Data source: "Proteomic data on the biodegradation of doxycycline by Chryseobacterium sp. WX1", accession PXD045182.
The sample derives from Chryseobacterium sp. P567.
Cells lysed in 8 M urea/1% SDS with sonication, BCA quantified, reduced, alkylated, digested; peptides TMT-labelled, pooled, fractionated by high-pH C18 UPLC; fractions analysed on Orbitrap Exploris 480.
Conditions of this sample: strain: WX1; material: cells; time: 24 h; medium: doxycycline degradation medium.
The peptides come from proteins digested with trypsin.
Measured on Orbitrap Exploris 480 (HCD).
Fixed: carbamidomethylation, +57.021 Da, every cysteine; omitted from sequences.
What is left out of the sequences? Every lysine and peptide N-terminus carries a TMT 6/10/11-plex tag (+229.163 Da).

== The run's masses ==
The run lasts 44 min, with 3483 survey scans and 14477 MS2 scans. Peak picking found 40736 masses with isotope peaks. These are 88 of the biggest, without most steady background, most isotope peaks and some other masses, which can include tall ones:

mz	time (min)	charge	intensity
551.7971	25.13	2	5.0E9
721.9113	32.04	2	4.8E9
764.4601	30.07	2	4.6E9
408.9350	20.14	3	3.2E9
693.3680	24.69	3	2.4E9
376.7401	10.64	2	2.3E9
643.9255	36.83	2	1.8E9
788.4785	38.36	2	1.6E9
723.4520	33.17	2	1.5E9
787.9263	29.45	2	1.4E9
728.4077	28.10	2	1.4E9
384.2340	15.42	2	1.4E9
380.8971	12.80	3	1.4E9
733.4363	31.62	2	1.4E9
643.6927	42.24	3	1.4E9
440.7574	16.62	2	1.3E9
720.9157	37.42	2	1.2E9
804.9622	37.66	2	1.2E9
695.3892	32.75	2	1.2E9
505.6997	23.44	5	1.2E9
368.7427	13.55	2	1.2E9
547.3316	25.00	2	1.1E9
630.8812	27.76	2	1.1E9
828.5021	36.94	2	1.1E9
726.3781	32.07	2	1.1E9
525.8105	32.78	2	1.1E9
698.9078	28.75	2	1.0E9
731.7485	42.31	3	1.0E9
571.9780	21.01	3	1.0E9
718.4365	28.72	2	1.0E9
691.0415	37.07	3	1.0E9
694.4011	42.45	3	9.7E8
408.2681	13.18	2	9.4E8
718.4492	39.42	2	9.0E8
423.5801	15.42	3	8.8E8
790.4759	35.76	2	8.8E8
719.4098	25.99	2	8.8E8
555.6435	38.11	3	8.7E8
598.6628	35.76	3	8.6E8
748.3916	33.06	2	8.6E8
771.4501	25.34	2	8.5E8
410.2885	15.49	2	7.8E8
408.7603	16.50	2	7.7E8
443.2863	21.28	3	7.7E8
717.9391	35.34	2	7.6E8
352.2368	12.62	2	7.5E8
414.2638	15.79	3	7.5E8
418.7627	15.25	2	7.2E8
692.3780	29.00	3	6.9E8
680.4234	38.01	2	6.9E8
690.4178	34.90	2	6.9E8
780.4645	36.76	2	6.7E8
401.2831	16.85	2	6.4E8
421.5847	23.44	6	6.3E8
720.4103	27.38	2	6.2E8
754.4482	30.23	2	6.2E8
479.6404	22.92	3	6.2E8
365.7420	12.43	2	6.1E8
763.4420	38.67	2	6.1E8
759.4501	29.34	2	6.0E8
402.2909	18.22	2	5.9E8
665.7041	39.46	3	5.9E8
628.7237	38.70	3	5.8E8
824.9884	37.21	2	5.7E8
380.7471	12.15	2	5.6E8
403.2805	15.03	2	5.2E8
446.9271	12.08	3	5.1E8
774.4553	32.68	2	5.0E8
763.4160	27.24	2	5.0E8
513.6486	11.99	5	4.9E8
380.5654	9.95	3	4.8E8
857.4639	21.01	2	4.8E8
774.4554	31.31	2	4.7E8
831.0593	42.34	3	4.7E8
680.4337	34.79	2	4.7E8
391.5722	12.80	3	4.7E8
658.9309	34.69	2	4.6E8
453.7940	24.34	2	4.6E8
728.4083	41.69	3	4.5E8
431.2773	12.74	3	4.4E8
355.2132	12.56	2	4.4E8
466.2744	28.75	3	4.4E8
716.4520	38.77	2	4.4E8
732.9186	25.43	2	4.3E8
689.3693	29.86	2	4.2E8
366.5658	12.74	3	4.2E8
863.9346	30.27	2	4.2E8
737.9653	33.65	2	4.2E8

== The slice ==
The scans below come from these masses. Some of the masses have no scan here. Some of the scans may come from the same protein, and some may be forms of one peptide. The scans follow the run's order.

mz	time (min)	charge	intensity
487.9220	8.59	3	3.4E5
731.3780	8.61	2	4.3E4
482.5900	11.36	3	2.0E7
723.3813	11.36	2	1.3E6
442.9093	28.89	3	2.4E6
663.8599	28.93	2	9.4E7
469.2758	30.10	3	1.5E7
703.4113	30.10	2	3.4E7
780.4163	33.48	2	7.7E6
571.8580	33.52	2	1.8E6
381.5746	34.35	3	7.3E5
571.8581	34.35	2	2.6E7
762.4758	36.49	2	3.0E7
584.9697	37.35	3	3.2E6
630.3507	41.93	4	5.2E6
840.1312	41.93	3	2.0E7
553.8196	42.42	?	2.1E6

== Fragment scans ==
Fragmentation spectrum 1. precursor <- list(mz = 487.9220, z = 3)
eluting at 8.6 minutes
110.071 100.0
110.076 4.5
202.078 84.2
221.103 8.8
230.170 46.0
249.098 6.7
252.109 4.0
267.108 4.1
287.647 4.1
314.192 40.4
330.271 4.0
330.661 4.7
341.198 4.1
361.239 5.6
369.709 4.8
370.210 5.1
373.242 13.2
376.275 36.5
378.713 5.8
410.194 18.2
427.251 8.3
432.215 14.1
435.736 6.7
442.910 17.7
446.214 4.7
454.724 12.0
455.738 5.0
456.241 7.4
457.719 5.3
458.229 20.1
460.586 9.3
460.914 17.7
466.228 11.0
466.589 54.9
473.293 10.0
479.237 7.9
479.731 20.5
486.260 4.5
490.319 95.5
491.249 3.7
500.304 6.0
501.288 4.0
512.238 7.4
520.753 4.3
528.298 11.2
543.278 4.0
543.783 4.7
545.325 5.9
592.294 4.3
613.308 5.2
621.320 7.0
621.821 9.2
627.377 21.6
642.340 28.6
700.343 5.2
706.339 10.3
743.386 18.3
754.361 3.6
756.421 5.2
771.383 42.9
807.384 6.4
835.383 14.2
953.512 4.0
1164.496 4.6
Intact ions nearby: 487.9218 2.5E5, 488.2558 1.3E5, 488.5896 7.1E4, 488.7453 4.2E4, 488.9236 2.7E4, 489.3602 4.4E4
Fragment ions: {"376.275": "y(1) +K", "490.319": "y(2) +N", "627.377": "y(3) +H", "314.192": "y(3)²⁺", "756.421": "y(4) +E", "378.713": "y(4)²⁺", "435.736": "y(5)²⁺ +N", "486.260": "y(6)²⁺ +T", "543.278": "y(7)²⁺ +N", "491.249": "b(2) +M[+15.9949]N", "592.294": "b(3) +T", "706.339": "b(4) +N", "835.383": "b(5) +E", "473.293": "y(2)-NH3", "369.709": "y(4)-H2O²⁺", "427.251": "b(2)-CH4SO", "528.298": "b(3)-CH4SO", "642.340": "b(4)-CH4SO", "771.383": "b(5)-CH4SO", "807.384": "a(5)", "466.589": "p-CH4SO³⁺", "110.071": "imm H", "230.170": "whole tag", "543.783": "y(7)²⁺ M+1"}
Candidate: M[+15.9949]NTNEHNK - almost certain, 99%
From: Catalase (EU348_10760, A0A411DMR4, Chryseobacterium indologenes)

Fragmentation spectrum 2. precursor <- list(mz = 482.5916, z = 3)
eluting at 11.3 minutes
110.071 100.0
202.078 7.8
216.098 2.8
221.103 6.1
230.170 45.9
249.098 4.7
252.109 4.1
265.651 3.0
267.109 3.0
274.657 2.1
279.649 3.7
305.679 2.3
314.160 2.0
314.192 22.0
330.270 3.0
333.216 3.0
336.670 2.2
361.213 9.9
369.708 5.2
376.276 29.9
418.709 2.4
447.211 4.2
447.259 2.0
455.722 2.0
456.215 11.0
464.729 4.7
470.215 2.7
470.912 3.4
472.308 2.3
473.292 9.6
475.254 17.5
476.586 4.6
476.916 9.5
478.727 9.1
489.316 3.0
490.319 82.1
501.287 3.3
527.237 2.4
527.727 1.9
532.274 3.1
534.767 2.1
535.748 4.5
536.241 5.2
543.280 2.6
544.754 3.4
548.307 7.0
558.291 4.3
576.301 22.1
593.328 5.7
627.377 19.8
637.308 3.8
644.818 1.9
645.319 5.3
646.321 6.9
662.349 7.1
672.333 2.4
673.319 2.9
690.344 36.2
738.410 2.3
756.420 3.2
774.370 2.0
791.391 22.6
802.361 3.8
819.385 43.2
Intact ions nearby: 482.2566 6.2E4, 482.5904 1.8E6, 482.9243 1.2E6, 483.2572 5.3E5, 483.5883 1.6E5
Compared with scan 1, the neutral mass is about 15.99 Da lighter. Shared peaks include that scan's y(1), y(2), y(3), y(3)²⁺, y(4) and y(7)²⁺. Shifted by that mass: that scan's b(2) to 475.254, b(3) to 576.301, b(4) to 690.344, b(5) to 819.385.
Fragment ions: {"376.276": "y(1) +K", "490.319": "y(2) +N", "627.377": "y(3) +H", "314.192": "y(3)²⁺", "756.420": "y(4) +E", "543.280": "y(7)²⁺ +NTN", "361.213": "b(1) +M", "475.254": "b(2) +N", "576.301": "b(3) +T", "690.344": "b(4) +N", "819.385": "b(5) +E", "478.727": "b(6)²⁺ +H", "535.748": "b(7)²⁺ +N", "472.308": "y(2)-H2O", "473.292": "y(2)-NH3", "305.679": "y(3)-NH3²⁺", "738.410": "y(4)-H2O", "369.708": "y(4)-H2O²⁺", "534.767": "y(7)-NH3²⁺", "558.291": "b(3)-H2O", "672.333": "b(4)-H2O", "673.319": "b(4)-NH3", "802.361": "b(5)-NH3", "470.215": "b(6)-NH3²⁺", "527.237": "b(7)-NH3²⁺", "333.216": "a(1)", "447.259": "a(2)", "548.307": "a(3)", "662.349": "a(4)", "791.391": "a(5)", "476.586": "p-H2O³⁺", "476.916": "p-NH3³⁺", "216.098": "int(NT)", "249.098": "int(EH-H2O)", "252.109": "int(HN)", "267.109": "int(EH)", "110.071": "imm H", "230.170": "whole tag"}
Candidate: MNTNEHNK - almost certain, 99%
From: Catalase (EU348_10760, A0A411DMR4, Chryseobacterium indologenes)

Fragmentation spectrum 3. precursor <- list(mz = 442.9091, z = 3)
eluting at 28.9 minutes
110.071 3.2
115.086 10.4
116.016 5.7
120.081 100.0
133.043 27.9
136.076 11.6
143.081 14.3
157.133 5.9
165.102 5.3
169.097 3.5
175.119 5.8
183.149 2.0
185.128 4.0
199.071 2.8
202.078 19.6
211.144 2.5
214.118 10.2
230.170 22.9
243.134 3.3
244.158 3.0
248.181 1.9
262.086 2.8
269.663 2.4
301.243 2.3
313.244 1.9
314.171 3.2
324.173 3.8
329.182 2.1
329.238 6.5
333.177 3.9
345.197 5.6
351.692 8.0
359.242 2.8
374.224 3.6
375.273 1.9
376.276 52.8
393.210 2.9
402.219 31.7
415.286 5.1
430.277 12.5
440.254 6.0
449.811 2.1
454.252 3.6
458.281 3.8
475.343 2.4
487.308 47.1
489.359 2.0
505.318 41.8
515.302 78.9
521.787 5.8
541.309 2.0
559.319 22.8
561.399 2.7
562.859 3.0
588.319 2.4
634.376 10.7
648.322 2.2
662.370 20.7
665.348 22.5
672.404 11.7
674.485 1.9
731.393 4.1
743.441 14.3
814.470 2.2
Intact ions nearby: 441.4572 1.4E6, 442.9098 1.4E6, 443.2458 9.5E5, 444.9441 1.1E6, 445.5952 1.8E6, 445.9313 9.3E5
Fragment ions: {"376.276": "y(1) +K", "505.318": "y(2) +E", "665.348": "y(3) +C", "333.177": "y(3)²⁺", "345.197": "b(1) +D", "402.219": "b(2) +G", "515.302": "b(3) +L", "662.370": "b(4) +F", "244.158": "y(2)-H2O²⁺", "648.322": "y(3)-NH3", "324.173": "y(3)-H2O²⁺", "454.252": "y(5)-H2O²⁺", "374.224": "a(2)", "487.308": "a(3)", "634.376": "a(4)", "120.081": "imm F", "133.043": "imm C(cam)", "230.170": "whole tag"}
Candidate: DGLFCEK - almost certain, 98%
From: DNA-directed RNA polymerase subunit beta' (rpoC, A0A411DI51, Chryseobacterium indologenes)

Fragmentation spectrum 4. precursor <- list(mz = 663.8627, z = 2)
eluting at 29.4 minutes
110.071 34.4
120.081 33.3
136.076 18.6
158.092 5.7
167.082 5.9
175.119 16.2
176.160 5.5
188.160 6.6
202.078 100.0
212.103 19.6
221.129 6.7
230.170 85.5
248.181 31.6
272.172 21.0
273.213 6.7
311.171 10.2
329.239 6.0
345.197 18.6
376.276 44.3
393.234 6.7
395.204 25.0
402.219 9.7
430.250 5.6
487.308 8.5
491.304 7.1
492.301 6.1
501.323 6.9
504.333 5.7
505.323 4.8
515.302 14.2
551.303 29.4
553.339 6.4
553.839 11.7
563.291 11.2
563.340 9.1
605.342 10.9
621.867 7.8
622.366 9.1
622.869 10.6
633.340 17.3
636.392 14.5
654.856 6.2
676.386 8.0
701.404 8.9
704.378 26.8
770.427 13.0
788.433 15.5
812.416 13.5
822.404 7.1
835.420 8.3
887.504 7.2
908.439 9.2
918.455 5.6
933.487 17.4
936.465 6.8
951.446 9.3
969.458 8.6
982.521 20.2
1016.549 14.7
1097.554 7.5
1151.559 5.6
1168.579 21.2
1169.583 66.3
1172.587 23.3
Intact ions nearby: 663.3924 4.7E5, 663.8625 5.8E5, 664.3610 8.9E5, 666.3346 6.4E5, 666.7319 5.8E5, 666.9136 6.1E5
Same neutral mass as scan 3, at another charge. Recurring here: scan 3's b(1), b(2), b(3), y(1) and y(2).
Fragment ions: {"376.276": "y(1) +K", "505.323": "y(2) +E", "812.416": "y(4) +FC", "982.521": "y(6) +GL", "345.197": "b(1) +D", "402.219": "b(2) +G", "515.302": "b(3) +L", "822.404": "b(5) +FC", "951.446": "b(6) +E", "487.308": "a(3)", "654.856": "p-H2O²⁺", "120.081": "imm F", "230.170": "whole tag"}
Candidate: DGLFCEK - highly likely, 95%
From: DNA-directed RNA polymerase subunit beta' (rpoC, A0A411DI51, Chryseobacterium indologenes)

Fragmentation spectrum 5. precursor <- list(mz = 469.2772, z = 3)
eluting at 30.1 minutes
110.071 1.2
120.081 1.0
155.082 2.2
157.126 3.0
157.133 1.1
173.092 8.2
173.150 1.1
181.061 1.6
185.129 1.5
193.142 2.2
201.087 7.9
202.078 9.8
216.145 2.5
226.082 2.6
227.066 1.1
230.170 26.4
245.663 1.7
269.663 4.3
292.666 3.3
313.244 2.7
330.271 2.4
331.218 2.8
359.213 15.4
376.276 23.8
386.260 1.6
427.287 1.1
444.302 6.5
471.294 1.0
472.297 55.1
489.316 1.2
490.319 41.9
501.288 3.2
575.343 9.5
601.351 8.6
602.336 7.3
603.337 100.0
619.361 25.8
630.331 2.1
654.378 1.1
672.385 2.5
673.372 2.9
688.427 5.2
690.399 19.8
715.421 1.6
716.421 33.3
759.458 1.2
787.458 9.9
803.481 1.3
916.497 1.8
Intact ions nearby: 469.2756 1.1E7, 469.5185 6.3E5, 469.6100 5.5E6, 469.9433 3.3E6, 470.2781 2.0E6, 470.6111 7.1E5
Fragment ions: {"376.276": "y(1) +K", "490.319": "y(2) +N", "245.663": "y(2)²⁺", "619.361": "y(3) +E", "690.399": "y(4) +A", "803.481": "y(5) +I", "359.213": "b(1) +E", "472.297": "b(2) +L", "603.337": "b(3) +M", "716.421": "b(4) +I", "787.458": "b(5) +A", "916.497": "b(6) +E", "601.351": "y(3)-H2O", "602.336": "y(3)-NH3", "672.385": "y(4)-H2O", "673.372": "y(4)-NH3", "331.218": "a(1)", "444.302": "a(2)", "575.343": "a(3)", "688.427": "a(4)", "157.133": "int(IA-CO)", "173.092": "int(AE-CO)", "185.129": "int(IA)", "201.087": "int(AE)", "230.170": "whole tag"}
Candidate: ELMIAENK - almost certain, 99%
From: Catalase (EU348_10760, A0A411DMR4, Chryseobacterium indologenes)

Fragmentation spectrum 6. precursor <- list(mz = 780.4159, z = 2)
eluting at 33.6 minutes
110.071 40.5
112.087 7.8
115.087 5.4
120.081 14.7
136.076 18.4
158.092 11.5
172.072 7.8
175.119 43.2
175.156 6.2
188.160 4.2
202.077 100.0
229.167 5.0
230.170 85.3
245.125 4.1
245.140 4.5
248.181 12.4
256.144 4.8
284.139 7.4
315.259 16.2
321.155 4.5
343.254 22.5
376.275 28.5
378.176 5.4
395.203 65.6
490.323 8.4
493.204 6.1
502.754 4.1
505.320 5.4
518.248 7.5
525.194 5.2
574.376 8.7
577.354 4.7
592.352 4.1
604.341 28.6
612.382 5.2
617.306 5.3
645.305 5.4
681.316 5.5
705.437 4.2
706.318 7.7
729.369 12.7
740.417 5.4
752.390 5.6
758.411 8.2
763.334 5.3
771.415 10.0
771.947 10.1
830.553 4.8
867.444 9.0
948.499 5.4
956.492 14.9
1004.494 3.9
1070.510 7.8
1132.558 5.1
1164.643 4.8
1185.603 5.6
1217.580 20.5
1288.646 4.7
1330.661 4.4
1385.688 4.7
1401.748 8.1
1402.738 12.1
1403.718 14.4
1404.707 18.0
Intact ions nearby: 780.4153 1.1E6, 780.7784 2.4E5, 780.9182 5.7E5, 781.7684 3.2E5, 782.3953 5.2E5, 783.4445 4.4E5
Fragment ions: {"175.119": "y(1) +R", "604.341": "y(5)", "1070.510": "y(9)", "1217.580": "y(10) +F", "343.254": "b(1) +L", "490.323": "b(2) +F", "577.354": "b(3) +S", "740.417": "b(4) +Y", "956.492": "b(6) +TD", "1185.603": "b(8) +TQ", "158.092": "y(1)-NH3", "245.125": "y(2)-NH3", "315.259": "a(1)", "771.415": "p-H2O²⁺", "112.087": "imm R-NH3", "120.081": "imm F", "136.076": "imm Y", "230.170": "whole tag"}
Candidate: LFSYTDTQLSR - almost certain, 99%
From: Catalase (EU348_10760, A0A411DMR4, Chryseobacterium indologenes)

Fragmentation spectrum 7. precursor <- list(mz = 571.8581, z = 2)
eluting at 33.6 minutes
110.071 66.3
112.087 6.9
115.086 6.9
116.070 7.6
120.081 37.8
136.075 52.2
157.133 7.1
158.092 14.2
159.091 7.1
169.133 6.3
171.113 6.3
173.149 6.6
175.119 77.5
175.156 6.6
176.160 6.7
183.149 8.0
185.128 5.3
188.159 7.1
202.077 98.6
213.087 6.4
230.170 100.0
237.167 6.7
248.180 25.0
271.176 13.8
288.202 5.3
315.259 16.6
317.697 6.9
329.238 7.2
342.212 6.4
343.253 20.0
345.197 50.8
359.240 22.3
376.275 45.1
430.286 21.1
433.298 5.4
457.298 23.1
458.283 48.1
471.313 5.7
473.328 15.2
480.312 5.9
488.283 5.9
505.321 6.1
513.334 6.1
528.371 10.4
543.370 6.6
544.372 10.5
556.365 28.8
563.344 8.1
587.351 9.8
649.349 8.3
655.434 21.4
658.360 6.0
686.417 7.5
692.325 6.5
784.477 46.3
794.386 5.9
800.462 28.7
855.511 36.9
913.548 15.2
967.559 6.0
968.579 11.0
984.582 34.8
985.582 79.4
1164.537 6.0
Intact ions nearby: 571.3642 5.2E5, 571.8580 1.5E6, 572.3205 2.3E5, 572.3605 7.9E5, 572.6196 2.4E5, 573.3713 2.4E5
Fragment ions: {"175.119": "y(1) +R", "288.202": "y(2) +L", "359.240": "y(3) +A", "488.283": "y(4) +E", "587.351": "y(5) +V", "686.417": "y(6) +V", "800.462": "y(7) +N", "343.253": "b(1) +L", "457.298": "b(2) +N", "556.365": "b(3) +V", "655.434": "b(4) +V", "784.477": "b(5) +E", "855.511": "b(6) +A", "158.092": "y(1)-NH3", "271.176": "y(2)-NH3", "342.212": "y(3)-NH3", "315.259": "a(1)", "528.371": "a(3)", "563.344": "p-NH3²⁺", "112.087": "imm R-NH3", "230.170": "whole tag"}
Candidate: LNVVEALR - almost certain, 99%
From: DNA-directed RNA polymerase subunit beta' (rpoC, A0A411DI51, Chryseobacterium indologenes)

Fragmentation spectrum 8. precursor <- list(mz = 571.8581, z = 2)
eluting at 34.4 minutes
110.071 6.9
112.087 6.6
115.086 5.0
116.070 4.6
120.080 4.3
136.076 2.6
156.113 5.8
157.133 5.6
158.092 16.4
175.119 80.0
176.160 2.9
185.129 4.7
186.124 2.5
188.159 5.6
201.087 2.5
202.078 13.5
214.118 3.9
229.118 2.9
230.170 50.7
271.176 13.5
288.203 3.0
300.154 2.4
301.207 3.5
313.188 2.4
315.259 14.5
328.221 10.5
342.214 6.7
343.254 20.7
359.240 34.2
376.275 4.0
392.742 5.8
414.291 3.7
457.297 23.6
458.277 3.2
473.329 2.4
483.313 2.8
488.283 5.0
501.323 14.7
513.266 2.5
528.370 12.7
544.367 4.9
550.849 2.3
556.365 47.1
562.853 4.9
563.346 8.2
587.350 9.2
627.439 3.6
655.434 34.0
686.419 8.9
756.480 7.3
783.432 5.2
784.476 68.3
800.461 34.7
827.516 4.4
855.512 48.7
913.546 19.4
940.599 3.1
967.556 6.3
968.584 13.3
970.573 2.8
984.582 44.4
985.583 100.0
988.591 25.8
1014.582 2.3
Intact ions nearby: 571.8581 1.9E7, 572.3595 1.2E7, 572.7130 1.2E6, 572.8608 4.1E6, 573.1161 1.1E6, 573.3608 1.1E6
The same precursor as scan 7. The peaks in common include that scan's b(6), y(1), y(2), y(3), y(4), y(5), y(6) and y(7).
Fragment ions: {"175.119": "y(1) +R", "288.203": "y(2) +L", "359.240": "y(3) +A", "488.283": "y(4) +E", "587.350": "y(5) +V", "686.419": "y(6) +V", "800.461": "y(7) +N", "343.254": "b(1) +L", "457.297": "b(2) +N", "556.365": "b(3) +V", "655.434": "b(4) +V", "784.476": "b(5) +E", "855.512": "b(6) +A", "158.092": "y(1)-NH3", "271.176": "y(2)-NH3", "342.214": "y(3)-NH3", "783.432": "y(7)-NH3", "315.259": "a(1)", "528.370": "a(3)", "627.439": "a(4)", "756.480": "a(5)", "827.516": "a(6)", "562.853": "p-H2O²⁺", "563.346": "p-NH3²⁺", "157.133": "int(AL-CO)", "185.129": "int(AL)", "186.124": "int(NV-CO)", "201.087": "int(EA)", "214.118": "int(NV)", "229.118": "int(VE)", "300.154": "int(VEA)", "313.188": "int(NVV)", "112.087": "imm R-NH3", "230.170": "whole tag"}
Candidate: LNVVEALR - almost certain, 99%
From: DNA-directed RNA polymerase subunit beta' (rpoC, A0A411DI51, Chryseobacterium indologenes)

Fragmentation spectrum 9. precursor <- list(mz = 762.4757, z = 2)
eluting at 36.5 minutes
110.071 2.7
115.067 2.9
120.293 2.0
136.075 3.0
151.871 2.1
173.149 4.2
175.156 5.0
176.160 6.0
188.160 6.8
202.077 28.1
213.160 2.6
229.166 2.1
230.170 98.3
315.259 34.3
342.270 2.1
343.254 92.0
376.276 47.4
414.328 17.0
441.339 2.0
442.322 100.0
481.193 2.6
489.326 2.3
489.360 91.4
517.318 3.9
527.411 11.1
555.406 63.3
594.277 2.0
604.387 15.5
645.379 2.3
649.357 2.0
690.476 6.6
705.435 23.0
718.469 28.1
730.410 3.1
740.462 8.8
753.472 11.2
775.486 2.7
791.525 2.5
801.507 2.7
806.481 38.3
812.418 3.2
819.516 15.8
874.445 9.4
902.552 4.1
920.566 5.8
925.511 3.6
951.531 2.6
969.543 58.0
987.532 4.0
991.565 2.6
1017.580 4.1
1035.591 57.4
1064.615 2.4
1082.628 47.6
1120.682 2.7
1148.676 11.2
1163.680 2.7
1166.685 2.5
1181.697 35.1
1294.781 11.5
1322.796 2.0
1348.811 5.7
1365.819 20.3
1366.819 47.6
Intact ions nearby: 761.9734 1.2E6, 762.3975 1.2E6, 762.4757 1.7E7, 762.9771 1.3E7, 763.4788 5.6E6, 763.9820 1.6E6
Fragment ions: {"376.276": "y(1) +K", "489.360": "y(2) +I", "604.387": "y(3) +D", "705.435": "y(4) +T", "806.481": "y(5) +T", "969.543": "y(6) +Y", "1082.628": "y(7) +I", "1181.697": "y(8) +V", "343.254": "b(1) +L", "442.322": "b(2) +V", "555.406": "b(3) +I", "718.469": "b(4) +Y", "819.516": "b(5) +T", "920.566": "b(6) +T", "1035.591": "b(7) +D", "1148.676": "b(8) +I", "951.531": "y(6)-H2O", "1064.615": "y(7)-H2O", "1163.680": "y(8)-H2O", "801.507": "b(5)-H2O", "902.552": "b(6)-H2O", "1017.580": "b(7)-H2O", "315.259": "a(1)", "414.328": "a(2)", "527.411": "a(3)", "690.476": "a(4)", "791.525": "a(5)", "1120.682": "a(8)", "753.472": "p-H2O²⁺", "213.160": "int(VI)", "481.193": "int(YTTD)", "136.075": "imm Y", "230.170": "whole tag"}
Candidate: LVIYTTDIK - almost certain, 99%
From: RidA family protein (EU348_05890, A0A411DK49, Chryseobacterium indologenes)

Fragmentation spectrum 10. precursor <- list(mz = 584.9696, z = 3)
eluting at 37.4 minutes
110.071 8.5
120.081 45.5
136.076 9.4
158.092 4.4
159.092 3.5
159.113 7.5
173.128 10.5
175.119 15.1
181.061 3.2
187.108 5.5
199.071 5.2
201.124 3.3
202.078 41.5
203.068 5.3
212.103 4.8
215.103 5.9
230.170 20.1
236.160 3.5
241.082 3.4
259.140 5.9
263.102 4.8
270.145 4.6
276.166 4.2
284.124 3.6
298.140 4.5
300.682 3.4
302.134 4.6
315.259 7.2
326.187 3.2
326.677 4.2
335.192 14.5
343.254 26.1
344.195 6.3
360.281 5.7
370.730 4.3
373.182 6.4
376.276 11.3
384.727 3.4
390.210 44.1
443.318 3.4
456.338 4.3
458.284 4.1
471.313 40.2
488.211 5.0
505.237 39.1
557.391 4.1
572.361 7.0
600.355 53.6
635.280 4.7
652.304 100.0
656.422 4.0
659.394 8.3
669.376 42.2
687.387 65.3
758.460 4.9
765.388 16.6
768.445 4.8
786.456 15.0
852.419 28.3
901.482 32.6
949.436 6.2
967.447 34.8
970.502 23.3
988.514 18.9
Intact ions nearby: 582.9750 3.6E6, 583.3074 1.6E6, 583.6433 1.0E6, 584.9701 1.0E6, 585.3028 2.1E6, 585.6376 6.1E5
Fragment ions: {"175.119": "y(1) +R", "276.166": "y(2) +T", "390.210": "y(3) +N", "505.237": "y(4) +D", "652.304": "y(5) +F", "765.388": "y(6) +L", "852.419": "y(7) +S", "967.447": "y(8) +D", "343.254": "b(1) +L", "471.313": "b(2) +Q", "600.355": "b(3) +E", "687.387": "b(4) +S", "786.456": "b(5) +V", "901.482": "b(6) +D", "988.514": "b(7) +S", "158.092": "y(1)-NH3", "259.140": "y(2)-NH3", "373.182": "y(3)-NH3", "488.211": "y(4)-NH3", "635.280": "y(5)-NH3", "949.436": "y(8)-H2O", "669.376": "b(4)-H2O", "768.445": "b(5)-H2O", "970.502": "b(7)-H2O", "315.259": "a(1)", "443.318": "a(2)", "572.361": "a(3)", "659.394": "a(4)", "758.460": "a(5)", "159.113": "int(SV-CO)", "173.128": "int(SL-CO)", "187.108": "int(SV)", "201.124": "int(SL)", "203.068": "int(DS)", "215.103": "int(VD)", "263.102": "int(FD)", "284.124": "int(SVD-H2O)", "302.134": "int(SVD)", "120.081": "imm F", "230.170": "whole tag"}
Candidate: LQESVDSLFDNTR - almost certain, 99%
From: DNA-directed RNA polymerase subunit beta' (rpoC, A0A411DI51, Chryseobacterium indologenes)

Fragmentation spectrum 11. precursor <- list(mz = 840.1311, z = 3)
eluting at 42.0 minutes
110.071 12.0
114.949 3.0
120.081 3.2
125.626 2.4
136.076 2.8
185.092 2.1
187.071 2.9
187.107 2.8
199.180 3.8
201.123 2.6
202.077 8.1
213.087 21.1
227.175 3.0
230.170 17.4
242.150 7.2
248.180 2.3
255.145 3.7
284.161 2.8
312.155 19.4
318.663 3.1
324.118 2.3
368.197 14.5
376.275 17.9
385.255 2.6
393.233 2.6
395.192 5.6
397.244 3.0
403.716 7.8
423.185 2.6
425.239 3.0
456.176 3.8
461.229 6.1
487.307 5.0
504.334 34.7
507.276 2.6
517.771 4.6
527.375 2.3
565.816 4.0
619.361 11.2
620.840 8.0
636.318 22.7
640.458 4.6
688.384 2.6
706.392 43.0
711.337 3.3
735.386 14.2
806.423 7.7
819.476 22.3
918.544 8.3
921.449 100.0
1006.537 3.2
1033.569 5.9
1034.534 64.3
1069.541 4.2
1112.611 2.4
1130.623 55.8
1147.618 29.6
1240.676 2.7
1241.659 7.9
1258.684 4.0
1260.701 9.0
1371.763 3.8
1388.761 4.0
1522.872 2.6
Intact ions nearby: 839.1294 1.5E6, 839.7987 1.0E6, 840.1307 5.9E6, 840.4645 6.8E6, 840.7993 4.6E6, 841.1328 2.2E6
Fragment ions: {"376.275": "y(1) +K", "504.334": "y(2) +Q", "619.361": "y(3) +D", "706.392": "y(4) +S", "819.476": "y(5) +I", "918.544": "y(6) +V", "1033.569": "y(7) +D", "1130.623": "y(8) +P", "565.816": "y(8)²⁺", "1258.684": "y(9) +Q", "1371.763": "y(10) +I", "393.233": "b(1) +Y", "507.276": "b(2) +N", "636.318": "b(3) +E", "735.386": "b(4) +V", "806.423": "b(5) +A", "921.449": "b(6) +D", "1034.534": "b(7) +L", "1147.618": "b(8) +I", "1260.701": "b(9) +I", "1388.761": "b(10) +Q", "487.307": "y(2)-NH3", "688.384": "y(4)-H2O", "1112.611": "y(8)-H2O", "1240.676": "y(9)-H2O", "1241.659": "y(9)-NH3", "620.840": "y(9)-H2O²⁺", "1006.537": "a(7)", "185.092": "int(PD-CO)", "187.071": "int(AD)", "199.180": "int(LI-CO)", "201.123": "int(IS)", "213.087": "int(PD)", "227.175": "int(LI)", "242.150": "int(IQ)", "312.155": "int(PDV)", "425.239": "int(PDVI)", "136.076": "imm Y", "230.170": "whole tag"}
Candidate: YNEVADLIIQPDVISDQK - almost certain, 99%
From: Peptide chain release factor 1 (prfA, A0A1Z3W5R8, Chryseobacterium indologenes)

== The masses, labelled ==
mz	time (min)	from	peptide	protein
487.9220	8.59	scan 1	M[+15.9949]NTNEHNK	Catalase (A0A411DMR4)
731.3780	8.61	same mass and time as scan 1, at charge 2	M[+15.9949]NTNEHNK	Catalase (A0A411DMR4)
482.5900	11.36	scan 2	MNTNEHNK	Catalase (A0A411DMR4)
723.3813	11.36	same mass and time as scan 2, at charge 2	MNTNEHNK	Catalase (A0A411DMR4)
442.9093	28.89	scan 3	DGLFCEK	rpoC
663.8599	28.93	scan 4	DGLFCEK	rpoC
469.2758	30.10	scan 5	ELMIAENK	Catalase (A0A411DMR4)
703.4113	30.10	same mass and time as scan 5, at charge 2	ELMIAENK	Catalase (A0A411DMR4)
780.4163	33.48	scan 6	LFSYTDTQLSR	Catalase (A0A411DMR4)
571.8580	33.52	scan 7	LNVVEALR	rpoC
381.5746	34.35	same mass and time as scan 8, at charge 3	LNVVEALR	rpoC
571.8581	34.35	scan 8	LNVVEALR	rpoC
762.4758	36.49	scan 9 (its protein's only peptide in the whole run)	LVIYTTDIK	RidA family protein (A0A411DK49) (rests on one peptide)
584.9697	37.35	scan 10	LQESVDSLFDNTR	rpoC
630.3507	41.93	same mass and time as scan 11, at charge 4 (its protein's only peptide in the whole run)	YNEVADLIIQPDVISDQK	prfA (rests on one peptide)
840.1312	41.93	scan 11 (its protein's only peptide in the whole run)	YNEVADLIIQPDVISDQK	prfA (rests on one peptide)
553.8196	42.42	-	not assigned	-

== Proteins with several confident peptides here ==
- Scans 1, 2, 5 and 6: 3 peptides of Catalase (EU348_10760, A0A411DMR4, Chryseobacterium indologenes). These scans cover residues 3-10, 359-369 and 633-640 of its 712 residues.
- Scans 3, 4, 7, 8 and 10: 3 peptides of DNA-directed RNA polymerase subunit beta' (rpoC, A0A411DI51, Chryseobacterium indologenes). These scans cover residues 47-53, 231-238 and 313-325 of its 1421 residues.